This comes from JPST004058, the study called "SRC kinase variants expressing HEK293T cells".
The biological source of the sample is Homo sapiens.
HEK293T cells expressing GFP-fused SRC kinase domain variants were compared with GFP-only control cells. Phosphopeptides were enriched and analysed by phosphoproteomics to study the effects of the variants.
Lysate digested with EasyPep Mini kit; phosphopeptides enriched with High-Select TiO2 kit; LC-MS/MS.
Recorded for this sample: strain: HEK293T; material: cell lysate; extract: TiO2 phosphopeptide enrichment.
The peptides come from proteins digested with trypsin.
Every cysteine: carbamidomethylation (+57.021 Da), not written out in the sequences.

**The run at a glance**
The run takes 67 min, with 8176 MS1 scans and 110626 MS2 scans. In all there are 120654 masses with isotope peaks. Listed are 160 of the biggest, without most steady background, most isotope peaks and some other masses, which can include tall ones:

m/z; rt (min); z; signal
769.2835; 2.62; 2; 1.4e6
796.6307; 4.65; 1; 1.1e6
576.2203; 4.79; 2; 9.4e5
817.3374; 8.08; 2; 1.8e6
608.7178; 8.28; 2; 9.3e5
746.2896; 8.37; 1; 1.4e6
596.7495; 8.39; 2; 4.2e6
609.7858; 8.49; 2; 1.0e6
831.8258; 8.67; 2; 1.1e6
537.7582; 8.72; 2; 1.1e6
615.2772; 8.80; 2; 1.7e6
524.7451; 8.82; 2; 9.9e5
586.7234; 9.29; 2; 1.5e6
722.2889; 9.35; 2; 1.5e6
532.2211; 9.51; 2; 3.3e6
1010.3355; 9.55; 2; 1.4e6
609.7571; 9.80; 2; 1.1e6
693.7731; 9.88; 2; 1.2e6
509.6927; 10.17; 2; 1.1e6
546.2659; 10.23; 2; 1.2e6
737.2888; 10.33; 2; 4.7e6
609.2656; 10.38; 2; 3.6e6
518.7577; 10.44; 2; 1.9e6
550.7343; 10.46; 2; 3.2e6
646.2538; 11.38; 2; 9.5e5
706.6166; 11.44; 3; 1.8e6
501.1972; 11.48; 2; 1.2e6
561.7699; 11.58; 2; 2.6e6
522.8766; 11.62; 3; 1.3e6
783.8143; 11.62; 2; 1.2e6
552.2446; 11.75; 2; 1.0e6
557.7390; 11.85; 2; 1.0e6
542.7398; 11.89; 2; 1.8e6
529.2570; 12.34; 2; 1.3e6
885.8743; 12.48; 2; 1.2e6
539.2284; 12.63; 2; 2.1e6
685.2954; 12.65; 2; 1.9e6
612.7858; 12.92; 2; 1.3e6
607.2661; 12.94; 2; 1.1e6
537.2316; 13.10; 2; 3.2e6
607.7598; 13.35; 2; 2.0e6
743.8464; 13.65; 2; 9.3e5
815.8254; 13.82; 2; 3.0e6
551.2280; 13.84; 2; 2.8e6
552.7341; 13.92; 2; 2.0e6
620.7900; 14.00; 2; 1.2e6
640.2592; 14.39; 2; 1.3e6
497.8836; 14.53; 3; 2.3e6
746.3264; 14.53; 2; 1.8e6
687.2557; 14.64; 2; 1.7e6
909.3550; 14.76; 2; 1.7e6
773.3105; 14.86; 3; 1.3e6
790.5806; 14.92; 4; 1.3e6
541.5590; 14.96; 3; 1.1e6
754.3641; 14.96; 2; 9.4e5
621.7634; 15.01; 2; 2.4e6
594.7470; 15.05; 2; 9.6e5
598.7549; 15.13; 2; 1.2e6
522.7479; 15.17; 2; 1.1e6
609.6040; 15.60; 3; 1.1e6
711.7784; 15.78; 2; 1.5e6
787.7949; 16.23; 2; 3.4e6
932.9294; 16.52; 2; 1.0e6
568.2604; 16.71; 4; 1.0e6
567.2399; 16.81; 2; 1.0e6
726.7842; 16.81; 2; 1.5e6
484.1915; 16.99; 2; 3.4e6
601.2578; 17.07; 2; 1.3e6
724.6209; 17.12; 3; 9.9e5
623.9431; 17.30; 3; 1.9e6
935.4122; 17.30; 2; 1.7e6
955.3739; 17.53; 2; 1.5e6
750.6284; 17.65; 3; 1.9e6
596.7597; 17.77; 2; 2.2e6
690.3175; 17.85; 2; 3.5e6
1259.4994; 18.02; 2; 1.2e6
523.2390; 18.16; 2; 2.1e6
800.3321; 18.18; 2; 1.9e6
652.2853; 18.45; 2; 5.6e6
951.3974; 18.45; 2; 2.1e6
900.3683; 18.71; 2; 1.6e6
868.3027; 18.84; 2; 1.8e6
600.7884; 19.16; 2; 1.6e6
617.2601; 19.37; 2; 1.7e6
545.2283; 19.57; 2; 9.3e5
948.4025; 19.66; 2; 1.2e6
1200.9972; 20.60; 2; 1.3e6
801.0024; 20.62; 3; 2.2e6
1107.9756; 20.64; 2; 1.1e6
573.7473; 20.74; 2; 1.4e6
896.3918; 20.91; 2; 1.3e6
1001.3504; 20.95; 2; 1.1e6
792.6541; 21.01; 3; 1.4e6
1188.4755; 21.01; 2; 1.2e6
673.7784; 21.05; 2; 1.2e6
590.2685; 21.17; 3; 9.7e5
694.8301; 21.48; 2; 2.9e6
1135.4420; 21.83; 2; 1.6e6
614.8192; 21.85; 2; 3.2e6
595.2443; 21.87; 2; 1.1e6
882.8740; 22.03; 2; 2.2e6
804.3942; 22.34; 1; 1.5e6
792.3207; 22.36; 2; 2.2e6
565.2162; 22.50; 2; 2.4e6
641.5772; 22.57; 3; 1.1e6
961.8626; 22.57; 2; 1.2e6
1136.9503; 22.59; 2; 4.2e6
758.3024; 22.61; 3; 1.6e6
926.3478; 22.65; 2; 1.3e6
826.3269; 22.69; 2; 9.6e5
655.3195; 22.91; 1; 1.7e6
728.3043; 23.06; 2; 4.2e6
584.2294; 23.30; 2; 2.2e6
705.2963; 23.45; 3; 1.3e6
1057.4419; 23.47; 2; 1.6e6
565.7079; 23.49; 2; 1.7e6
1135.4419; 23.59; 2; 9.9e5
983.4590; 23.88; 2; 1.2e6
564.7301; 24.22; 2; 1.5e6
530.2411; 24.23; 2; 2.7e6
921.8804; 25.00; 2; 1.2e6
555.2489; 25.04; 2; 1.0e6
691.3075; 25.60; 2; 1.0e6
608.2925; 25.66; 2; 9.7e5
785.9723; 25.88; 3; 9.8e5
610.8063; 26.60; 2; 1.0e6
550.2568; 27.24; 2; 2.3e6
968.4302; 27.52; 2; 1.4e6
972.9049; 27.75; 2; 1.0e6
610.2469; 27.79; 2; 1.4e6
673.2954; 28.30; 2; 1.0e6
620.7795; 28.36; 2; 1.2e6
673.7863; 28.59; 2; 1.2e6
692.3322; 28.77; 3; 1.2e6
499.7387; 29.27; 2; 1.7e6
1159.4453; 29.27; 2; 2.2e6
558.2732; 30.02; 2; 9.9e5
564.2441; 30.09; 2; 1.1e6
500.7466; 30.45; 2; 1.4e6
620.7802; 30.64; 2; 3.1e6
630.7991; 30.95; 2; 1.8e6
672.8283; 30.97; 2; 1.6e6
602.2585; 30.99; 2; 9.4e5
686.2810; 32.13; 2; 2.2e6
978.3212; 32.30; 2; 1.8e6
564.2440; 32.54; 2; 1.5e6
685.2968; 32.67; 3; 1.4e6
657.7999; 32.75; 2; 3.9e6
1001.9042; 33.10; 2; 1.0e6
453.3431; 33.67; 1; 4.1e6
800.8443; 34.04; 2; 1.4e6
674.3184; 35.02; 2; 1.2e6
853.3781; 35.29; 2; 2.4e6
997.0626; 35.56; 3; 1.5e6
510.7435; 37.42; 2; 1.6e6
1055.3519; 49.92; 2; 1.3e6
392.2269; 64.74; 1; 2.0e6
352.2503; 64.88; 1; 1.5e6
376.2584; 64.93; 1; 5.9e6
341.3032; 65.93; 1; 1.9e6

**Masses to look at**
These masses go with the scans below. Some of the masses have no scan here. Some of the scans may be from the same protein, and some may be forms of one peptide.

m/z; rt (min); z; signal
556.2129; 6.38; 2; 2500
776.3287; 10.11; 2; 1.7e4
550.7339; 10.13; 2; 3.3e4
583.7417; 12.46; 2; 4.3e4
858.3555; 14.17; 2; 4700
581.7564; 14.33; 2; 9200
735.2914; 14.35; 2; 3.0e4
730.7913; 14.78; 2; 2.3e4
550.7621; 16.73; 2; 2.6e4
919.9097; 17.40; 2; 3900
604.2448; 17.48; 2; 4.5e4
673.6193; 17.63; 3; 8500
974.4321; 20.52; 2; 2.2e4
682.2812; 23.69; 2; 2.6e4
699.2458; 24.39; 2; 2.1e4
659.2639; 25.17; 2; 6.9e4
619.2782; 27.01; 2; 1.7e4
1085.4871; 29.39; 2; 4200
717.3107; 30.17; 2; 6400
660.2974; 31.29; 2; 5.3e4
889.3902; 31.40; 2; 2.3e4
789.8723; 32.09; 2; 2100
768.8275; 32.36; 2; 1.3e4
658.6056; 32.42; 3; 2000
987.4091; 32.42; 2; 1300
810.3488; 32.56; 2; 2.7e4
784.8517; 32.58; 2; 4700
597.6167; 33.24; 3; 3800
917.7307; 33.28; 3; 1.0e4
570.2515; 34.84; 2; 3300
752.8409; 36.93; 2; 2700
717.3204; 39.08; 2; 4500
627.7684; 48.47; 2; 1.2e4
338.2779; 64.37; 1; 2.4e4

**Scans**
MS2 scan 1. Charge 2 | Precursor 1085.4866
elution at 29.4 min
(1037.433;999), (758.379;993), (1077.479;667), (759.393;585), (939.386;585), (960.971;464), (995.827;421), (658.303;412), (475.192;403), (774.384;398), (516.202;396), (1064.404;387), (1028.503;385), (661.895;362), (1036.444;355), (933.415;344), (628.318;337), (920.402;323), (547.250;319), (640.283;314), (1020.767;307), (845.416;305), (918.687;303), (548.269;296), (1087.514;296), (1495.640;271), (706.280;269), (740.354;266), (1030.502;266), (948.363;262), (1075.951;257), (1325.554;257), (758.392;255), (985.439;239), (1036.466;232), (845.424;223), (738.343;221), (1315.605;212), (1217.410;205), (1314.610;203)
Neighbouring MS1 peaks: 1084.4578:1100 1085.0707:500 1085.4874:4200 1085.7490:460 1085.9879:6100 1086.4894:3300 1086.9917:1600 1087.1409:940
Peptide call: LSMSQGAVANANST[+79.9663]PPPYER
ID confidence: tentative
Not ruled out: LSMSQGAVANANS[+79.9663]TPPPYER (speculative)
Identified fragments, taking the likeliest candidate:
b5	547.250
y6	758.379
b8	774.384
b9	845.416
y7	939.386
y18^2+	985.439
b11	1030.502
b14-98	1314.610
b14-98 iso1	1315.605
y11	1325.554
y13	1495.640

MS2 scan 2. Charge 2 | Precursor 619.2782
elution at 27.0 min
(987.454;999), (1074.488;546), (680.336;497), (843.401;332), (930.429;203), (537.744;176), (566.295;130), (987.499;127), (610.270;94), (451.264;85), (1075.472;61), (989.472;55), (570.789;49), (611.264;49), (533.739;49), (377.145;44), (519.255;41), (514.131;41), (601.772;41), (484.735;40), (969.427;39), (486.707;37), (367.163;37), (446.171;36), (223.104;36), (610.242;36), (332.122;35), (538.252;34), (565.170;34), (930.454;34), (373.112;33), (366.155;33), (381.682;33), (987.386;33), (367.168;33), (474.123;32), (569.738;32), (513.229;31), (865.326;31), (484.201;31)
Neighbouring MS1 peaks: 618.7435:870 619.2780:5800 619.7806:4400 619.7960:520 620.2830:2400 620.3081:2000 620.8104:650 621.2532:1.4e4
Peptide call: YSGSYNDYLR
ID confidence: firm
Identified fragments:
a2	223.104
b4-18	377.145
y3	451.264
y9^2+	537.744
y4	566.295
parent-18^2+	610.270
y5	680.336
y6	843.401
y7	930.429
y8	987.454
y9	1074.488

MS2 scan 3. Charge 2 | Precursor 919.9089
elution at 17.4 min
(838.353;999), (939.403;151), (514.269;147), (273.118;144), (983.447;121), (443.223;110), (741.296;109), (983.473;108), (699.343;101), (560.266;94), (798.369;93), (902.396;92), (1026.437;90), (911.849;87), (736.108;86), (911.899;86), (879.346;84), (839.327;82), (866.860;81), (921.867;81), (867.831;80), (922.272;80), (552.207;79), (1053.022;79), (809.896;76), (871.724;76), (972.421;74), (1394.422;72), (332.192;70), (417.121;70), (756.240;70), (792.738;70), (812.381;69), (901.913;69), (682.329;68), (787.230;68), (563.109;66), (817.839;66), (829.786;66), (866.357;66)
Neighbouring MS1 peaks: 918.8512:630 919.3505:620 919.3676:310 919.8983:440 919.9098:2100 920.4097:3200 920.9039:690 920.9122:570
Peptide call: SQGAVANANSTPPPY[+79.9663]ER
ID confidence: firm
Identified fragments:
b3	273.118
b5	443.223
b6	514.269
b8-17	682.329
b8	699.343
y5	741.296
y6	838.353
y7	939.403
b11-18	983.447
y8	1026.437

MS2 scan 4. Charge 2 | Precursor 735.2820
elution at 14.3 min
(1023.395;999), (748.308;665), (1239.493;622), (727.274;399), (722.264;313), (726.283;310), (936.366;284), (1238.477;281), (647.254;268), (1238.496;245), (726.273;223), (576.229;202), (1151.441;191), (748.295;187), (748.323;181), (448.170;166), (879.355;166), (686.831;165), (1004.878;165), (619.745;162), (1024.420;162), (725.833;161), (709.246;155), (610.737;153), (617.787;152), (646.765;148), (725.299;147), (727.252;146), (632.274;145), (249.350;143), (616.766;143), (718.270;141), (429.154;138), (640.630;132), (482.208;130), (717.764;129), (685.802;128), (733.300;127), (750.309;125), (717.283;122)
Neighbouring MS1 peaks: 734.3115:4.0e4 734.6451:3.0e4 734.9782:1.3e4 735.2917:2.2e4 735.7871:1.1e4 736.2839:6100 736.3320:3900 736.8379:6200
Peptide call: CASQSGMTAY[+79.9663]GTR
ID confidence: firm
Identified fragments:
b4-18	429.154
y4	576.229
y11-18^2+	610.737
y11^2+	619.745
y12-17^2+	646.765
y5	647.254
b7	722.264
parent-18^2+	726.273
y6	748.308
y7	879.355
y8	936.366
y9	1023.395
y10	1151.441
y11	1238.496

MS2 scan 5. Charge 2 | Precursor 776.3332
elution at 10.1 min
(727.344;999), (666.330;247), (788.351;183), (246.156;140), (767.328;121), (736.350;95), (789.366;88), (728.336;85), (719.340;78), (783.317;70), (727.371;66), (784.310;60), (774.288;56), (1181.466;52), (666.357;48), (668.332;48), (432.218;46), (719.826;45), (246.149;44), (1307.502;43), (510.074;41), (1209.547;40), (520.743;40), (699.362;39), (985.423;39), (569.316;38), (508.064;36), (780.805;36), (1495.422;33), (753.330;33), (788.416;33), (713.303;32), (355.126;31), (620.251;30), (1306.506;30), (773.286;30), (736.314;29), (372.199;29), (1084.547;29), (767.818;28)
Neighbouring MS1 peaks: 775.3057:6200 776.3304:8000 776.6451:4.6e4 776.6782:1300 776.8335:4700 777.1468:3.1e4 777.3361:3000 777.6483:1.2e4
Peptide call: AGSRPQS[+79.9663]PSGDADAR
ID confidence: good
Identified fragments:
y2	246.156
b4	372.199
y4	432.218
b7-98	666.330
parent-98^2+	727.344
parent-18^2+	767.328
parent-17^2+	767.818
y8	788.351
y10-98	985.423
b13	1306.506
b13 iso1	1307.502

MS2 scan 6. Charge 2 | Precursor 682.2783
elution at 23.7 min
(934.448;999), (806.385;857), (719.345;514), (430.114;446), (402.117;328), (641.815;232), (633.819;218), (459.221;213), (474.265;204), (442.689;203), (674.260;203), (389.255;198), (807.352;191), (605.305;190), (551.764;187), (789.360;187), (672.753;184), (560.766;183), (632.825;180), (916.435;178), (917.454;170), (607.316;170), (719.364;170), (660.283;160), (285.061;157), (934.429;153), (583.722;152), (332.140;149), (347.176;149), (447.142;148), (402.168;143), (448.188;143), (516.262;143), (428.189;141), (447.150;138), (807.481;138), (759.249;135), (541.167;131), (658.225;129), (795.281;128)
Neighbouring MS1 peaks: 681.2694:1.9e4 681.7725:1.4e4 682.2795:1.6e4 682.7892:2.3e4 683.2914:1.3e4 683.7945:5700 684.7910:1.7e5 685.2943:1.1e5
Peptide call: Y[+79.9663]WQSNMNNVK
ID confidence: firm
Identified fragments:
a2	402.117
b2	430.114
y4	474.265
y9-18^2+	551.764
y9^2+	560.766
y5	605.305
y6	719.345
b5	759.249
y7-17	789.360
y7	806.385
y8-18	916.435
y8	934.448

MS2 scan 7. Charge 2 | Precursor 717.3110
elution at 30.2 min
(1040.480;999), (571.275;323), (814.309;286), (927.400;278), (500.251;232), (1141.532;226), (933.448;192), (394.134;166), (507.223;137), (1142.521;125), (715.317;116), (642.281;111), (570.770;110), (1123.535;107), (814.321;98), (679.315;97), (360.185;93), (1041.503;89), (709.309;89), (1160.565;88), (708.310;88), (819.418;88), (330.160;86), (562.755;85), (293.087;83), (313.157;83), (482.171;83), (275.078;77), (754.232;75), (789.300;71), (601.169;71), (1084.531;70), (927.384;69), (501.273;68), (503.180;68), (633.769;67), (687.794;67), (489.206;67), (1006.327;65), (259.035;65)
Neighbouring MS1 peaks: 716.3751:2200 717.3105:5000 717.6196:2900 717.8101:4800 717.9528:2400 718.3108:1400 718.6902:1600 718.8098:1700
Peptide call: RVEDAY[+79.9663]ILTCN
ID confidence: firm
Identified fragments:
y2-18	275.078
y2	293.087
y3	394.134
y4-18	489.206
b4	500.251
y4	507.223
b9-17^2+	562.755
b5	571.275
b10-18^2+	642.281
parent-18^2+	708.310
b6	814.309
b7	927.400
b8	1040.480
b9-18	1123.535
b9	1141.532

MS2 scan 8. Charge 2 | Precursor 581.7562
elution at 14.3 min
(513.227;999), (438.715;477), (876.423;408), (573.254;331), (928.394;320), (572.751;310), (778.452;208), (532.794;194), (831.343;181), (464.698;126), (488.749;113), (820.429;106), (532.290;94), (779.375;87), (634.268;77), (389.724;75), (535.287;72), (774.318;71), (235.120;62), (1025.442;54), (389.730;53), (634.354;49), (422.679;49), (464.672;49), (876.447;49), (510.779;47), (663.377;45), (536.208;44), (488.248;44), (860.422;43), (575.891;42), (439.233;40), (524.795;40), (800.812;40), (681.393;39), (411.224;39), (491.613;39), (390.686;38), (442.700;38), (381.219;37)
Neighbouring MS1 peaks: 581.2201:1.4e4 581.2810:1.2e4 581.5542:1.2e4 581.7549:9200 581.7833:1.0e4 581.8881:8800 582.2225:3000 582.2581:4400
Peptide call: HPPGNEIY[+79.9663]R
ID confidence: firm
Identified fragments:
b2	235.120
y7^2+	464.698
y8^2+	513.227
parent-18^2+	572.751
parent-18^2+ iso1	573.254
y5	774.318
y6	831.343
y7	928.394
y8	1025.442

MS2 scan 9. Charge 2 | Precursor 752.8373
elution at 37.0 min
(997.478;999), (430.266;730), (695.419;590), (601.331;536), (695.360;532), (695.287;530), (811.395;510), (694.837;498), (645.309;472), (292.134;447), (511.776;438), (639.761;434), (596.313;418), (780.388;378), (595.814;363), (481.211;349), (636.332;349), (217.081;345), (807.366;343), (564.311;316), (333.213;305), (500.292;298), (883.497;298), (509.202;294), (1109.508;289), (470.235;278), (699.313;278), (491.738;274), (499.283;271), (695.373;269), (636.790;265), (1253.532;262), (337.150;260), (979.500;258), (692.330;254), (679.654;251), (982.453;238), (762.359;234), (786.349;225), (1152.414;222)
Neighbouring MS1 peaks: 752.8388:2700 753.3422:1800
Peptide call: SEYQWITS[+79.9663]PSVK
ID confidence: good
Identified fragments:
b2	217.081
y3	333.213
y4	430.266
y5-98	499.283
y10-98^2+	595.814
y10-98^2+ iso1	596.313
b6	807.366
y7	811.395
y8	997.478

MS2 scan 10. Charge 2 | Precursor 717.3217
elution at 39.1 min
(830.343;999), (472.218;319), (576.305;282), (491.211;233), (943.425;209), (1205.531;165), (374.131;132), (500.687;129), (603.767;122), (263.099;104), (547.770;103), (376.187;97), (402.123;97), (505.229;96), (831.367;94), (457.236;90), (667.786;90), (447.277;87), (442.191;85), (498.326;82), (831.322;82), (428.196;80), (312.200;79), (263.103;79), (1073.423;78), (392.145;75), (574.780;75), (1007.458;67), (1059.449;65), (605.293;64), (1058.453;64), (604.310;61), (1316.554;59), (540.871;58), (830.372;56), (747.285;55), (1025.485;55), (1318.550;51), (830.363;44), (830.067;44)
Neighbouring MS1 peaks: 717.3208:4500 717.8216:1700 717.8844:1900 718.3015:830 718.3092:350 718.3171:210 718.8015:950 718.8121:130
Peptide call: VEFDLPEY[+79.9663]SVR
ID confidence: firm
Identified fragments:
internal-FD	263.103
b3	376.187
internal-EFD	392.145
y7^2+	472.218
b4	491.211
internal-EFDL	505.229
y10^2+	667.786
y6	830.343
y7	943.425
y8	1058.453
y8 iso1	1059.449
b8	1073.423
y9	1205.531
y10-18	1316.554

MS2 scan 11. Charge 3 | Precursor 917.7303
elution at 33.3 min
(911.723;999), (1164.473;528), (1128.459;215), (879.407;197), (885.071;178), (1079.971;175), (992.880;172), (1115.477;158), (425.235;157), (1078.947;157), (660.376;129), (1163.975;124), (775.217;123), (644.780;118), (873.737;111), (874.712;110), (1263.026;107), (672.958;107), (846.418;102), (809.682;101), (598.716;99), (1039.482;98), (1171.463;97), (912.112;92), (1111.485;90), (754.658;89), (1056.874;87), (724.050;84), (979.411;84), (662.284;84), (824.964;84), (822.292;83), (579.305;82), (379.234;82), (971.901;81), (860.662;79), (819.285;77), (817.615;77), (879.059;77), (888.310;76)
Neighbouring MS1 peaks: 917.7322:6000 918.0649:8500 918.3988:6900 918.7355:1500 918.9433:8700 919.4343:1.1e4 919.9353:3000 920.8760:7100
Peptide call: EPVVATVALTEARDSDS[+79.9663]S[+79.9663]DTDEKR
ID confidence: speculative
Not ruled out: EPVVATVALTEARDS[+79.9663]DSS[+79.9663]DTDEKR (speculative); EPVVATVALTEARDS[+79.9663]DS[+79.9663]SDTDEKR (speculative); EPVVATVALTEARDS[+79.9663]DSSDT[+79.9663]DEKR (speculative)
Identified fragments, taking the likeliest candidate:
b4	425.235
b6-18	579.305
b13-18^2+	660.376
y23^3+	874.712
parent-98^3+	885.071
parent-18^3+	911.723
y17-98^2+	979.411
y16^2+	992.880
b21-98^2+	1111.485
y19^2+	1128.459
y20^2+	1163.975
y22^2+	1263.026

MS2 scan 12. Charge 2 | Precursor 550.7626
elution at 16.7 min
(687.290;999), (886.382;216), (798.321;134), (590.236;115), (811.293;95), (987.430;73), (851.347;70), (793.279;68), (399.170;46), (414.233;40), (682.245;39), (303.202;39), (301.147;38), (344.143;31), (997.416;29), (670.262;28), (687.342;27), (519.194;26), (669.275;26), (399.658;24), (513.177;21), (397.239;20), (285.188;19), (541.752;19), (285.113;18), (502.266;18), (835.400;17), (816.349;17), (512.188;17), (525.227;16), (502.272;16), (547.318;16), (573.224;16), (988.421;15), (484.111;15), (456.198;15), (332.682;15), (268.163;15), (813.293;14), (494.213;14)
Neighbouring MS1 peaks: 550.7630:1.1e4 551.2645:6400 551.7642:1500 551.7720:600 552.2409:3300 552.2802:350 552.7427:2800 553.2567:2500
Peptide call: LTAQPATY[+79.9663]R
ID confidence: firm
Identified fragments:
b3-18	268.163
y5^2+	344.143
y6-18^2+	399.170
y6-17^2+	399.658
b4	414.233
y8^2+	494.213
internal-PATY[+79.9663]	513.177
y3	519.194
parent-18^2+	541.752
y4	590.236
y5-18	669.275
y5-17	670.262
y5	687.290
y6-17	798.321
y7	886.382
y8	987.430

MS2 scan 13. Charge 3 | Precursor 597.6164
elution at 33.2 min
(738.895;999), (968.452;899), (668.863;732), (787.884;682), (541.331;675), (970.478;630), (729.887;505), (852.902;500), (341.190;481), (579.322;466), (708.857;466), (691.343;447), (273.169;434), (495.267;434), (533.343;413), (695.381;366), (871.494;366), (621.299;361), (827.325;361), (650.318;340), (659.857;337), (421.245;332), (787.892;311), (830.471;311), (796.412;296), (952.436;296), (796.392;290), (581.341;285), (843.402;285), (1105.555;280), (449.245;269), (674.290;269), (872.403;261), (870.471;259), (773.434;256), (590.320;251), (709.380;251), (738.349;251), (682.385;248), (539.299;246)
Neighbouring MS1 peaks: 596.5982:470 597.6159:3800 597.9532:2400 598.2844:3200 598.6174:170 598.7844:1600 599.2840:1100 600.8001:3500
Peptide call: SESAPTLHPYS[+79.9663]PLSPK
ID confidence: tentative
Not ruled out: SESAPTLHPYSPLS[+79.9663]PK (tentative)
Identified fragments, taking the likeliest candidate:
y5	541.331
y12-98^2+	659.857
b12^2+	674.290
y13-98^2+	695.381
y12^2+	708.857
y14-98^2+	738.895
y7-98	773.434
y14^2+	787.884
y15-18^2+	843.402
y8-98	870.471
y8	968.452

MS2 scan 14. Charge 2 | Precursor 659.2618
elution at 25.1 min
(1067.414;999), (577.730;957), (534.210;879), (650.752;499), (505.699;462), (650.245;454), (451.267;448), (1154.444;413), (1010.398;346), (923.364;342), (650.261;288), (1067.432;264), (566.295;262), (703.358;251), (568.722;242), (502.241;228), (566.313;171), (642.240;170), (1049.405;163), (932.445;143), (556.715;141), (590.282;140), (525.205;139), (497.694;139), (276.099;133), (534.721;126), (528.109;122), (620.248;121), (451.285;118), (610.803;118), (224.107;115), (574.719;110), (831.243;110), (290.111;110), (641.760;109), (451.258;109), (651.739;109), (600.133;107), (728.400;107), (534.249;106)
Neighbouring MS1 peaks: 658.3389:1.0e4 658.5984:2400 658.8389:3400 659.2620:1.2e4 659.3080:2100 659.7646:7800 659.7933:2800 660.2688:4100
Relative to scan 2, this peptide measures about 79.97 Da heavier. The peaks in common include scan 2's y3 and y4. Shifted by that mass, divided by the ion's charge: that scan's y6 to 923.364, y7 to 1010.398, y8 to 1067.414, y9 to 1154.444, y9^2+ to 577.730.
Peptide call: YSGSY[+79.9663]NDYLR
ID confidence: firm
Identified fragments:
b3-18	290.111
y3	451.267
y7^2+	505.699
y8-18^2+	525.205
y8^2+	534.210
y4	566.295
y9-18^2+	568.722
y9^2+	577.730
parent-18^2+	650.261
parent-17^2+	650.752
y6	923.364
y7	1010.398
y8-18	1049.405
y8	1067.414
y9	1154.444

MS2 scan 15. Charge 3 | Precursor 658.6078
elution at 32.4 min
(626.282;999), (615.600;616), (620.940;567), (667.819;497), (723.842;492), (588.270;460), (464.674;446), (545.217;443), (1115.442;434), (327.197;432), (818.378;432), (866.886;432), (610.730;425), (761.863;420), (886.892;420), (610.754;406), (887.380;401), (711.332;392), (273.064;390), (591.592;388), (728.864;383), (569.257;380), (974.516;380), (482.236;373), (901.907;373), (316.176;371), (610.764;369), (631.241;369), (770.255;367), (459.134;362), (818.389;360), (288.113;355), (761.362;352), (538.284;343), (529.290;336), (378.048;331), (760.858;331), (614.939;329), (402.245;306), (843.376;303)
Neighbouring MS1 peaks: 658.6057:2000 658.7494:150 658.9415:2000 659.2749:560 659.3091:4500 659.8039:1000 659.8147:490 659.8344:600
Peptide call: NGS[+79.9663]DGEEMTFSSLHQVR
ID confidence: good
Identified fragments:
y3	402.245
y11^2+	667.819
y12-17^2+	723.842
y13^2+	760.858
y13^2+ iso1	761.362
y13^2+ iso2	761.863
y14^2+	818.378

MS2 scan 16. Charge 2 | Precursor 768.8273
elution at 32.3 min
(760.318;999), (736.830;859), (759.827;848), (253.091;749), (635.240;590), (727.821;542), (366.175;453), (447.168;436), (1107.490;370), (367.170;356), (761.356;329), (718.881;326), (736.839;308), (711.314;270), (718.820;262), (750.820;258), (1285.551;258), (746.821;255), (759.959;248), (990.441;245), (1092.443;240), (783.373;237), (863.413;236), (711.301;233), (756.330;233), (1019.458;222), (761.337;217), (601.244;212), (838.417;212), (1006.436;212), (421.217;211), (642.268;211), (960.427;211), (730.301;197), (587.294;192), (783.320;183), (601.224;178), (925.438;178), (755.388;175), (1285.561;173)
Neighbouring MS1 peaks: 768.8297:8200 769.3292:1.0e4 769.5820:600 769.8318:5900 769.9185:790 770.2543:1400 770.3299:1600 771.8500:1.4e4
Peptide call: DHIM[+15.9949]EIFSTY[+79.9663]GK
ID confidence: good
Identified fragments:
b2	253.091
b3	366.175
y3	447.168
y5	635.240
y11^2+	711.314
parent-18^2+	759.827
parent-17^2+	760.318
b8-64	925.438
y8-18	1006.436

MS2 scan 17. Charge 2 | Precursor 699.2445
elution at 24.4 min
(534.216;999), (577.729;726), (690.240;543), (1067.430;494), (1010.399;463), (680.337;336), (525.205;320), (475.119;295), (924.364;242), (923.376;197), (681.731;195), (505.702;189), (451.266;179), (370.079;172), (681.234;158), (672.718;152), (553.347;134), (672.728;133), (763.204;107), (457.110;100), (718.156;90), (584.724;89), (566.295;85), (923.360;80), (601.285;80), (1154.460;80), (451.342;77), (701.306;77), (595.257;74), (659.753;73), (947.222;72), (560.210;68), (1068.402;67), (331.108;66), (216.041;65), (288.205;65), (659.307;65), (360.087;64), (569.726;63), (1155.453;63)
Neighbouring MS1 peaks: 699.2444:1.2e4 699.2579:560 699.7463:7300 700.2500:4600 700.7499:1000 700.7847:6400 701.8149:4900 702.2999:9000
Against scan 14, this peptide measures about 79.97 Da heavier. Recurring here: scan 14's y4, y6, y7, y7^2+, y8, y8^2+, y9 and y9^2+.
Peptide call: Y[+79.9663]SGSY[+79.9663]NDYLR
ID confidence: firm
Identified fragments:
a1	216.041
y2	288.205
b3-18	370.079
y3	451.266
b4-18	457.110
b4	475.119
y7^2+	505.702
y8-18^2+	525.205
y8^2+	534.216
y4	566.295
y9^2+	577.729
y5	680.337
parent-18^2+	690.240
b5	718.156
y6	923.360
b7	947.222
y7	1010.399
y8	1067.430
y9	1154.460
y9 iso1	1155.453

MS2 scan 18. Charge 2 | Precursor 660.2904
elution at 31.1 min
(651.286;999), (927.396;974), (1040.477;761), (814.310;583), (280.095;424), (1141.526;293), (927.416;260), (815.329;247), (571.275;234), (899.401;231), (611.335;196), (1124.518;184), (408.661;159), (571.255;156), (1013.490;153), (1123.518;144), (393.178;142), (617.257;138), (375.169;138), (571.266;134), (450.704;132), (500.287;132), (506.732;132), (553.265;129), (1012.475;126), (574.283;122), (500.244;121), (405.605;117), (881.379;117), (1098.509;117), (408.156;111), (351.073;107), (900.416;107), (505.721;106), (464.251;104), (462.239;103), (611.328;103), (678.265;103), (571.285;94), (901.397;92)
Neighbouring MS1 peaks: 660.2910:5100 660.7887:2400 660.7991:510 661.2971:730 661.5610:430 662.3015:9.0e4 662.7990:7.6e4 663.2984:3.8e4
Relative to scan 7, the neutral mass is about 114.04 Da lighter. Recurring here: that scan's b4, b5, b6, b7, b8 and b9. Shifted by that mass: scan 7's y3 to 280.095 (y2 here), y4 to 393.178 (y3 here).
Peptide call: RVEDAY[+79.9663]ILTC
ID confidence: firm
Identified fragments:
y2	280.095
y3-18	375.169
y3	393.178
b4	500.244
b5-18	553.265
b9^2+	571.266
b5	571.285
parent-18^2+	651.286
b6	814.310
a7	899.401
b7	927.396
b8	1040.477
b9-18	1123.518
b9-18 iso1	1124.518
b9	1141.526

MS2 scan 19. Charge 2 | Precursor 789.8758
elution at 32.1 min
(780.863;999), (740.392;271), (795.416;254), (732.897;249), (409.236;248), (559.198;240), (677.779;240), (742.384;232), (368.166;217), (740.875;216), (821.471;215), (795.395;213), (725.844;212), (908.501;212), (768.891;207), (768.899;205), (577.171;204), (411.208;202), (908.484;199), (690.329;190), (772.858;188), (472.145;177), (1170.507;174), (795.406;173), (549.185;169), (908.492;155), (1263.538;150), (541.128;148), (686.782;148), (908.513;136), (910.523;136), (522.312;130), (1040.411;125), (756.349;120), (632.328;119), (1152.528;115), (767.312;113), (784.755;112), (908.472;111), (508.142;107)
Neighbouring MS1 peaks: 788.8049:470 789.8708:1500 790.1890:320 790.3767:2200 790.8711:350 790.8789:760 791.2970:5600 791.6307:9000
Peptide call: QADLY[+79.9663]ISEGLHPR
ID confidence: good
Identified fragments:
y3	409.236
internal-DLY[+79.9663]	472.145
y4	522.312
y11^2+	690.329
y12^2+	725.844
parent-98^2+	740.875
b6-17	767.312
parent-18^2+	780.863
y7	795.406
y8	908.492
b9-17	1040.411
b10	1170.507

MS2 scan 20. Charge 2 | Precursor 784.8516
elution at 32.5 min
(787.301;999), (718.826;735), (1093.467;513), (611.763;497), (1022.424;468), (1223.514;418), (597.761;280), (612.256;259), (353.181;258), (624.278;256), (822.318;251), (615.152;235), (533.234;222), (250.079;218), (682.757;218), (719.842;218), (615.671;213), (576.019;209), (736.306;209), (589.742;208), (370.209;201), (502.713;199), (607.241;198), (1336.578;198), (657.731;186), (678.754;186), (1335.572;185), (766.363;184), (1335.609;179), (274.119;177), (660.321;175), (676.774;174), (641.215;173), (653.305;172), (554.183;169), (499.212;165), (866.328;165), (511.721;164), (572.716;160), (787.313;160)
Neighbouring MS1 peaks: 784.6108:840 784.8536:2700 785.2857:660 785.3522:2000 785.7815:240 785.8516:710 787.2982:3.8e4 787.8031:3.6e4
Peptide call: AY[+79.9663]HEQLTVAEITN
ID confidence: firm
Identified fragments:
b8-18^2+	502.713
b8^2+	511.721
b10^2+	611.763
b12^2+	718.826
b6	822.318
b8	1022.424
b9	1093.467
b11	1335.609

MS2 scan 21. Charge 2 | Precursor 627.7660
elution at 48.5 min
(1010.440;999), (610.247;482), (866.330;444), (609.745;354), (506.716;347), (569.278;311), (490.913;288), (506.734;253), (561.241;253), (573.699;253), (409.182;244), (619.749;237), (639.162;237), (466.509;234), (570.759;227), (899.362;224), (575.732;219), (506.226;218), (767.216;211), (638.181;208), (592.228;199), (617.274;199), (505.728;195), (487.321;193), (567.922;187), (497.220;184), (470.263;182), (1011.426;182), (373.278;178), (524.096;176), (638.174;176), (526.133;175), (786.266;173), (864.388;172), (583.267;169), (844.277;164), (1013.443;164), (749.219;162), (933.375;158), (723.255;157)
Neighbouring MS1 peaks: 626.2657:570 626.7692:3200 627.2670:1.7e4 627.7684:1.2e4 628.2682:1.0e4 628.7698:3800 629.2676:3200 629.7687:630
Peptide call: no confident match

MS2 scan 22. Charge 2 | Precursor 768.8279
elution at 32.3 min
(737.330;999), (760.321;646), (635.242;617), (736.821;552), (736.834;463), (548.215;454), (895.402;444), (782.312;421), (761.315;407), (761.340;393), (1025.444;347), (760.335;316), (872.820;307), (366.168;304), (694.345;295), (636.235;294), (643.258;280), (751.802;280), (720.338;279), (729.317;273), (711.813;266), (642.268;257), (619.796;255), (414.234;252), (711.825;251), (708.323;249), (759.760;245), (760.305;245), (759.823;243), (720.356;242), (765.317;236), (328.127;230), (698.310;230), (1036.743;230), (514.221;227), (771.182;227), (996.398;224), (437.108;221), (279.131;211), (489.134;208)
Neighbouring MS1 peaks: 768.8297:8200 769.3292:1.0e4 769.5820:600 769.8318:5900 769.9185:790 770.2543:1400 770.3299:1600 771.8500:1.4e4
Peptide call: DHIM[+15.9949]EIFSTY[+79.9663]GK
ID confidence: good
Identified fragments:
y4	548.215
y5	635.242
parent-64^2+	736.821
b6-18	737.330
parent-18^2+	759.823
parent-17^2+	760.305
y6	782.312
y7	895.402

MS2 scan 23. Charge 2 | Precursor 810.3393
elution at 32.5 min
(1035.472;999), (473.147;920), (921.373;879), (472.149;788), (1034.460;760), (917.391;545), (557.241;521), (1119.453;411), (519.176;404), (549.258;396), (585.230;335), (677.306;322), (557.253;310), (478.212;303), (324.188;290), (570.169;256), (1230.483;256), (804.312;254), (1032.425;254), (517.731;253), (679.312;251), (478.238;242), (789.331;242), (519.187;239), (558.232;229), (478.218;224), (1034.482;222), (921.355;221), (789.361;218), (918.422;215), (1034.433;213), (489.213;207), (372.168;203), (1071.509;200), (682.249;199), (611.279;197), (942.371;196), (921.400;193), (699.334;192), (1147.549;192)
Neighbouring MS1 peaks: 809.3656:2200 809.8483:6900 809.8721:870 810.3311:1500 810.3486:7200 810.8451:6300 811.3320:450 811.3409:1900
Peptide call: AWNESDLDVAY[+79.9663]EK
ID confidence: firm
Identified fragments:
b3	372.168
y3	519.187
y6	804.312
y7	917.391
y8	1032.425
y9	1119.453
y10-18	1230.483

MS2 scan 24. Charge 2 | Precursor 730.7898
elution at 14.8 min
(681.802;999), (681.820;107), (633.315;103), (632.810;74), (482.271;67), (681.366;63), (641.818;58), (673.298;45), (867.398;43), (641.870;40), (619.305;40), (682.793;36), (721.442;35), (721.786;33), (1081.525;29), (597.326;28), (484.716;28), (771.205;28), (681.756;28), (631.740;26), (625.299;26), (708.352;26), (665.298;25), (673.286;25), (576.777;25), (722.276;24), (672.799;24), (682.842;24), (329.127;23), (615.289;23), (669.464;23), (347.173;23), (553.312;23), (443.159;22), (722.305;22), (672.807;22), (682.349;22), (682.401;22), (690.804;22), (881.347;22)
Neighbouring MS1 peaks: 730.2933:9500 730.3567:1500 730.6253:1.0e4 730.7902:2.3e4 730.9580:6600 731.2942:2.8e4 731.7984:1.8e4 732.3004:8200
Peptide call: RLPDAHS[+79.9663]DY[+79.9663]AR
ID confidence: good
Identified fragments:
b4	482.271
b5	553.312
parent-98^2+	681.802
parent-18^2+	721.786
parent-17^2+	722.276
y5	771.205
y7-98	881.347

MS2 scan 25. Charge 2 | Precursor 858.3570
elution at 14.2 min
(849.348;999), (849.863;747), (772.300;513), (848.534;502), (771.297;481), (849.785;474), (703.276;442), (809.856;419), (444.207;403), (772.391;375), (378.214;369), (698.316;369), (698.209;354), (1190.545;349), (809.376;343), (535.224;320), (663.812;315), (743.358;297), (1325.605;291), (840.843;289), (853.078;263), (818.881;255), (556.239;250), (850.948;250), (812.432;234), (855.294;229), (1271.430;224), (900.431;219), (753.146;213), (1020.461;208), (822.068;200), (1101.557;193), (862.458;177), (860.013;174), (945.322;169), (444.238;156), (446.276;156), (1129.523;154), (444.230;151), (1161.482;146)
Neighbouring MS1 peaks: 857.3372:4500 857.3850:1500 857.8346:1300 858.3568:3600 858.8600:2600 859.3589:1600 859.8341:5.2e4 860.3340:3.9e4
Peptide call: FYHSNS[+79.9663]GAQLSHCK
ID confidence: tentative
Not ruled out: FYHS[+79.9663]NSGAQLSHCK (tentative)
Identified fragments, taking the likeliest candidate:
y3	444.207
b4	535.224
y12^2+	703.276
y6	772.391
parent-98^2+	809.376
parent-18^2+	849.348
b7-18	855.294
y8	900.431

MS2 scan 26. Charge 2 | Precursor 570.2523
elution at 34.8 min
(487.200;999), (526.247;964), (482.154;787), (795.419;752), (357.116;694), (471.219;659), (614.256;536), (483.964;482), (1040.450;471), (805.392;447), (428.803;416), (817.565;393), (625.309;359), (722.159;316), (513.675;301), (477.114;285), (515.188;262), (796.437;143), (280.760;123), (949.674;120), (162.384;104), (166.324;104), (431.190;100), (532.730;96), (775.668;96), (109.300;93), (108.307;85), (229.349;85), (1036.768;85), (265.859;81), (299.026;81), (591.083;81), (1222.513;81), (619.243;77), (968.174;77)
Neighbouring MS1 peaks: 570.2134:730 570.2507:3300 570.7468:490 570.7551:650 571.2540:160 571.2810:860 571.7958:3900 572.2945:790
Peptide call: TY[+79.9663]GLVGYMR
ID confidence: good
Not ruled out: T[+79.9663]YGLVGYMR (speculative)
Identified fragments, taking the likeliest candidate:
b4	515.188
y4	526.247
b5	614.256
y5	625.309
y7	795.419

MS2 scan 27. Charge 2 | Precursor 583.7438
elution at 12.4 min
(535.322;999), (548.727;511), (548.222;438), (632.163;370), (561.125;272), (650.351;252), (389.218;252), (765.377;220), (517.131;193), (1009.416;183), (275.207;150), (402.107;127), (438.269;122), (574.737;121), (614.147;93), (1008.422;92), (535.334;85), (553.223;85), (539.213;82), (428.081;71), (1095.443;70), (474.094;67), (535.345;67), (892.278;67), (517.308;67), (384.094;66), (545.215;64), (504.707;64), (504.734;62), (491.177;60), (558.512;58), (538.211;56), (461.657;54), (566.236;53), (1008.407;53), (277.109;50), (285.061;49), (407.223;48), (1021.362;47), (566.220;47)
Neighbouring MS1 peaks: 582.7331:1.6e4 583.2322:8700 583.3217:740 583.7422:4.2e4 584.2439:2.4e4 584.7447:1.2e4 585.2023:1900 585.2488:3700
Peptide call: ASY[+79.9663]DDPYKK
ID confidence: firm
Identified fragments:
y2	275.207
b3-18	384.094
internal-PYK	389.218
b3	402.107
y3	438.269
internal-Y[+79.9663]DD	474.094
internal-DDPY	491.177
y7^2+	504.707
b4	517.131
y4	535.322
y8-18^2+	539.213
y8^2+	548.222
y8^2+ iso1	548.727
internal-SY[+79.9663]DD	561.125
parent-18^2+	574.737
b5-18	614.147
b5	632.163
y5	650.351
y6	765.377
b7	892.278
y7	1008.407
y8	1095.443

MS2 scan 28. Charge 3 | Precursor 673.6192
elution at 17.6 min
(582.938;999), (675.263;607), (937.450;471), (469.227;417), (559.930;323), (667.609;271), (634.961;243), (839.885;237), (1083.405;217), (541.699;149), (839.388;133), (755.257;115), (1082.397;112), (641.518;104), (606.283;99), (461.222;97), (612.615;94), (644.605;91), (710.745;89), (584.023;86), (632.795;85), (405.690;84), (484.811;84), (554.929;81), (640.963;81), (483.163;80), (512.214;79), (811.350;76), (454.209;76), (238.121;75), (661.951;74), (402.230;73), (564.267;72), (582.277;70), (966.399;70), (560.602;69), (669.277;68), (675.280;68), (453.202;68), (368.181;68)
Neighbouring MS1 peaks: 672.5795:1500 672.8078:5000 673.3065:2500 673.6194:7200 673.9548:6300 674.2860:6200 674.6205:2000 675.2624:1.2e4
Peptide call: SSS[+79.9663]PCRTPEPDNDAHLR
ID confidence: tentative
Not ruled out: SS[+79.9663]SPCRTPEPDNDAHLR (speculative); S[+79.9663]SSPCRTPEPDNDAHLR (speculative)
Identified fragments, taking the likeliest candidate:
y8^2+	469.227
b9^2+	541.699
y14^3+	559.930
y10^2+	582.277
y11^2+	632.795
parent-98^3+	640.963
y16^3+	644.605
parent-18^3+	667.609
b6	755.257
y14^2+	839.388
y14^2+ iso1	839.885
y8	937.450
y16^2+	966.399
b9	1082.397

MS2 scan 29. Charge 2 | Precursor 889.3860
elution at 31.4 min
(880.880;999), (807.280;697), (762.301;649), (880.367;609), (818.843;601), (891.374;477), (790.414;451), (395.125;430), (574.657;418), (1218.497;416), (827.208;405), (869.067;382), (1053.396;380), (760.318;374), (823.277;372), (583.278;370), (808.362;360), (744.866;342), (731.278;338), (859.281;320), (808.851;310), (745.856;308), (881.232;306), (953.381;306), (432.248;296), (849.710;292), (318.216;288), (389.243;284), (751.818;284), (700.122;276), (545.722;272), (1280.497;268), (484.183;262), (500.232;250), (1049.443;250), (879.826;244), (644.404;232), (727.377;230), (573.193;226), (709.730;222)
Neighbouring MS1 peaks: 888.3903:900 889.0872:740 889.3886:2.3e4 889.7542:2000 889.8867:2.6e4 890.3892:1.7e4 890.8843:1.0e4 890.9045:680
Peptide call: YPGVSNY[+79.9663]QVEEDIGK
ID confidence: tentative
Not ruled out: YPGVS[+79.9663]NYQVEEDIGK (speculative)
Identified fragments, taking the likeliest candidate:
y4	432.248
parent-18^2+	880.367
parent-17^2+	880.880

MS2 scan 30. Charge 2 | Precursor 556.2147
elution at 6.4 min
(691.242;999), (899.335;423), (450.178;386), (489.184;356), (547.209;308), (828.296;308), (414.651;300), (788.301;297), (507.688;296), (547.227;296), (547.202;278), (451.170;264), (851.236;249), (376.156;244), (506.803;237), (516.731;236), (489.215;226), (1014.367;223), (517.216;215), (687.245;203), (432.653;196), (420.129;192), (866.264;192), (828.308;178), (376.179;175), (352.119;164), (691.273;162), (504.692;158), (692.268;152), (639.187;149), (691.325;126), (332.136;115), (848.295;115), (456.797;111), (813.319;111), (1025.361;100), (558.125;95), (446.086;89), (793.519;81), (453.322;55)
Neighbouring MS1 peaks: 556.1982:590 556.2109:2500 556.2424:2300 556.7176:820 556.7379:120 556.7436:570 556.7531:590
Peptide call: PDAHSDY[+79.9663]AR
ID confidence: firm
Identified fragments:
y6^2+	414.651
y7^2+	450.178
y3	489.184
y8^2+	507.688
parent-18^2+	547.209
y5	691.242
y6	828.308
b7	866.264
y7	899.335
y8	1014.367

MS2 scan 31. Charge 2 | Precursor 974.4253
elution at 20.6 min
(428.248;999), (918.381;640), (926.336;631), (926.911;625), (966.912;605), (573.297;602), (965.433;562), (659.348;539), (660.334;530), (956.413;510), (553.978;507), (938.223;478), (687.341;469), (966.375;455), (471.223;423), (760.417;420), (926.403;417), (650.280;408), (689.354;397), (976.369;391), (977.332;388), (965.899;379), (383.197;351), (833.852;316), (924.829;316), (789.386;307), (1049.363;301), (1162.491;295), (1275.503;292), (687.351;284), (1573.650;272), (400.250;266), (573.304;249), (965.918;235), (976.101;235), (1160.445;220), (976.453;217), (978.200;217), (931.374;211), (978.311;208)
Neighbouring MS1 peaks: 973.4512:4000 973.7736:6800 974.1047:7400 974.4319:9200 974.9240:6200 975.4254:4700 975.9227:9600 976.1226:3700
Peptide call: ISQVSSGET[+79.9663]EYNPTEAR
ID confidence: tentative
Not ruled out: ISQVSSGETEY[+79.9663]NPTEAR (speculative); ISQVS[+79.9663]SGETEYNPTEAR (speculative)
Identified fragments, taking the likeliest candidate:
b4	428.248
y5	573.297
b7	659.348
y6	687.341
parent-18^2+	965.433
parent-17^2+	965.899
y9	1160.445
b14	1573.650

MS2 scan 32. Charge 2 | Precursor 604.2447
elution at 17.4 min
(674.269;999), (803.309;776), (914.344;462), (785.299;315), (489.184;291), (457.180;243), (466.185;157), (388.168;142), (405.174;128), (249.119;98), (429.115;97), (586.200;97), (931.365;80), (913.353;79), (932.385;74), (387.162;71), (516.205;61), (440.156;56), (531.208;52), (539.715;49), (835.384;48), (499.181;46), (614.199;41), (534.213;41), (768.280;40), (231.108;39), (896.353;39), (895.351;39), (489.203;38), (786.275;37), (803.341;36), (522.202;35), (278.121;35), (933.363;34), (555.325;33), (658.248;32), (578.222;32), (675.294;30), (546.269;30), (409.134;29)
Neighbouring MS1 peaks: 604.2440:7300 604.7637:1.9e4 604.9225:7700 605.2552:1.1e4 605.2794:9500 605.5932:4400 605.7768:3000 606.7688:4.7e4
Peptide call: EFQEANY[+79.9663]AR
ID confidence: firm
Identified fragments:
a2	249.119
b3-18	387.162
b3	405.174
internal-ANY[+79.9663]	429.115
y7-18^2+	457.180
y7^2+	466.185
y3	489.184
b4-18	516.205
y8-17^2+	531.208
b4	534.213
y8^2+	539.715
y4-17	586.200
y5	674.269
y6-18	785.299
y6-17	786.275
y6	803.309
y7-18	913.353
y7-17	914.344
y7	931.365

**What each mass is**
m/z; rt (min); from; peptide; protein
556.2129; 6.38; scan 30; PDAHSDY[+79.9663]AR; RBM14
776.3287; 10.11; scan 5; AGSRPQS[+79.9663]PSGDADAR; KBTBD11
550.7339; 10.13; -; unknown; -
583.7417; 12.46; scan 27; ASY[+79.9663]DDPYKK; RBM14
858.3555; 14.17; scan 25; FYHSNS[+79.9663]GAQLSHCK (site uncertain); CIZ1
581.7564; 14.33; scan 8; HPPGNEIY[+79.9663]R; KAT5
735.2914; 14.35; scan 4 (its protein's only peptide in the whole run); CASQSGMTAY[+79.9663]GTR; CNN2 (rests on one peptide)
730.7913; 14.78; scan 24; RLPDAHS[+79.9663]DY[+79.9663]AR; RBM14
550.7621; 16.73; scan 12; LTAQPATY[+79.9663]R; RBM14
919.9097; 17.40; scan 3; SQGAVANANSTPPPY[+79.9663]ER; RBM14
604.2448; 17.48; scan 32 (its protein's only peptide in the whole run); EFQEANY[+79.9663]AR; PHC1 (rests on one peptide)
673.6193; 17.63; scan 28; SSS[+79.9663]PCRTPEPDNDAHLR (site uncertain); USP20
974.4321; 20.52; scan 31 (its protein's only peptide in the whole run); ISQVSSGET[+79.9663]EYNPTEAR (site uncertain); NBEAL2 (rests on one peptide)
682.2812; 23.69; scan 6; Y[+79.9663]WQSNMNNVK; WDR33
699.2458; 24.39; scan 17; Y[+79.9663]SGSY[+79.9663]NDYLR; RBM14
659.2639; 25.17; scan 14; YSGSY[+79.9663]NDYLR; RBM14
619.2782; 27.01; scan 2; YSGSYNDYLR; RBM14
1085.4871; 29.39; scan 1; LSMSQGAVANANST[+79.9663]PPPYER (site uncertain); RBM14
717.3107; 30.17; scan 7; RVEDAY[+79.9663]ILTCN; CCT6A
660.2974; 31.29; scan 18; RVEDAY[+79.9663]ILTC; CCT6A
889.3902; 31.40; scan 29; YPGVSNY[+79.9663]QVEEDIGK (only a guess); NAE1, if the peptide is right
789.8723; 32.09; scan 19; QADLY[+79.9663]ISEGLHPR; CCT6A (or a close relative)
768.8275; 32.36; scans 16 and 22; DHIM[+15.9949]EIFSTY[+79.9663]GK; RNPS1
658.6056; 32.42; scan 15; NGS[+79.9663]DGEEMTFSSLHQVR; CDK5RAP2
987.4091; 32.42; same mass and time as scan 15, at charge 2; NGS[+79.9663]DGEEMTFSSLHQVR; CDK5RAP2
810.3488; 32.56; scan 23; AWNESDLDVAY[+79.9663]EK; PPP1R13L
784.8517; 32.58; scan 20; AY[+79.9663]HEQLTVAEITN; TUBA1C
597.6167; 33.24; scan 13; SESAPTLHPYS[+79.9663]PLSPK (site uncertain); PPP1R13L
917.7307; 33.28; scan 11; EPVVATVALTEARDSDS[+79.9663]S[+79.9663]DTDEKR (only a guess); USP20, if the peptide is right
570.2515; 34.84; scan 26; TY[+79.9663]GLVGYMR (site uncertain); NAE1
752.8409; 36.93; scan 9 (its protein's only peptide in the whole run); SEYQWITS[+79.9663]PSVK; CEP78 (rests on one peptide)
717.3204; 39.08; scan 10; VEFDLPEY[+79.9663]SVR; SNX30
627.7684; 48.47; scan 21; unknown; -
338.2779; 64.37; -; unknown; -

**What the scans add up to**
- Scans 1, 2, 3, 12, 14, 17, 24, 27 and 30: 7 peptides of RNA-binding protein 14 (RBM14, Q96PK6). These scans cover residues 230-238, 559-578, 586-594 and 637-657 of its 669 residues.
- Scans 7, 18 and 19: 3 peptides of T-complex protein 1 subunit zeta (CCT6A, P40227). These scans cover residues 105-117 and 224-234 of its 531 residues. 1 of the peptides could also come from a close relative.
- Scans 13 and 23: 2 peptides of RelA-associated inhibitor (PPP1R13L, Q8WUF5). These scans cover residues 100-115 and 249-261 of its 828 residues.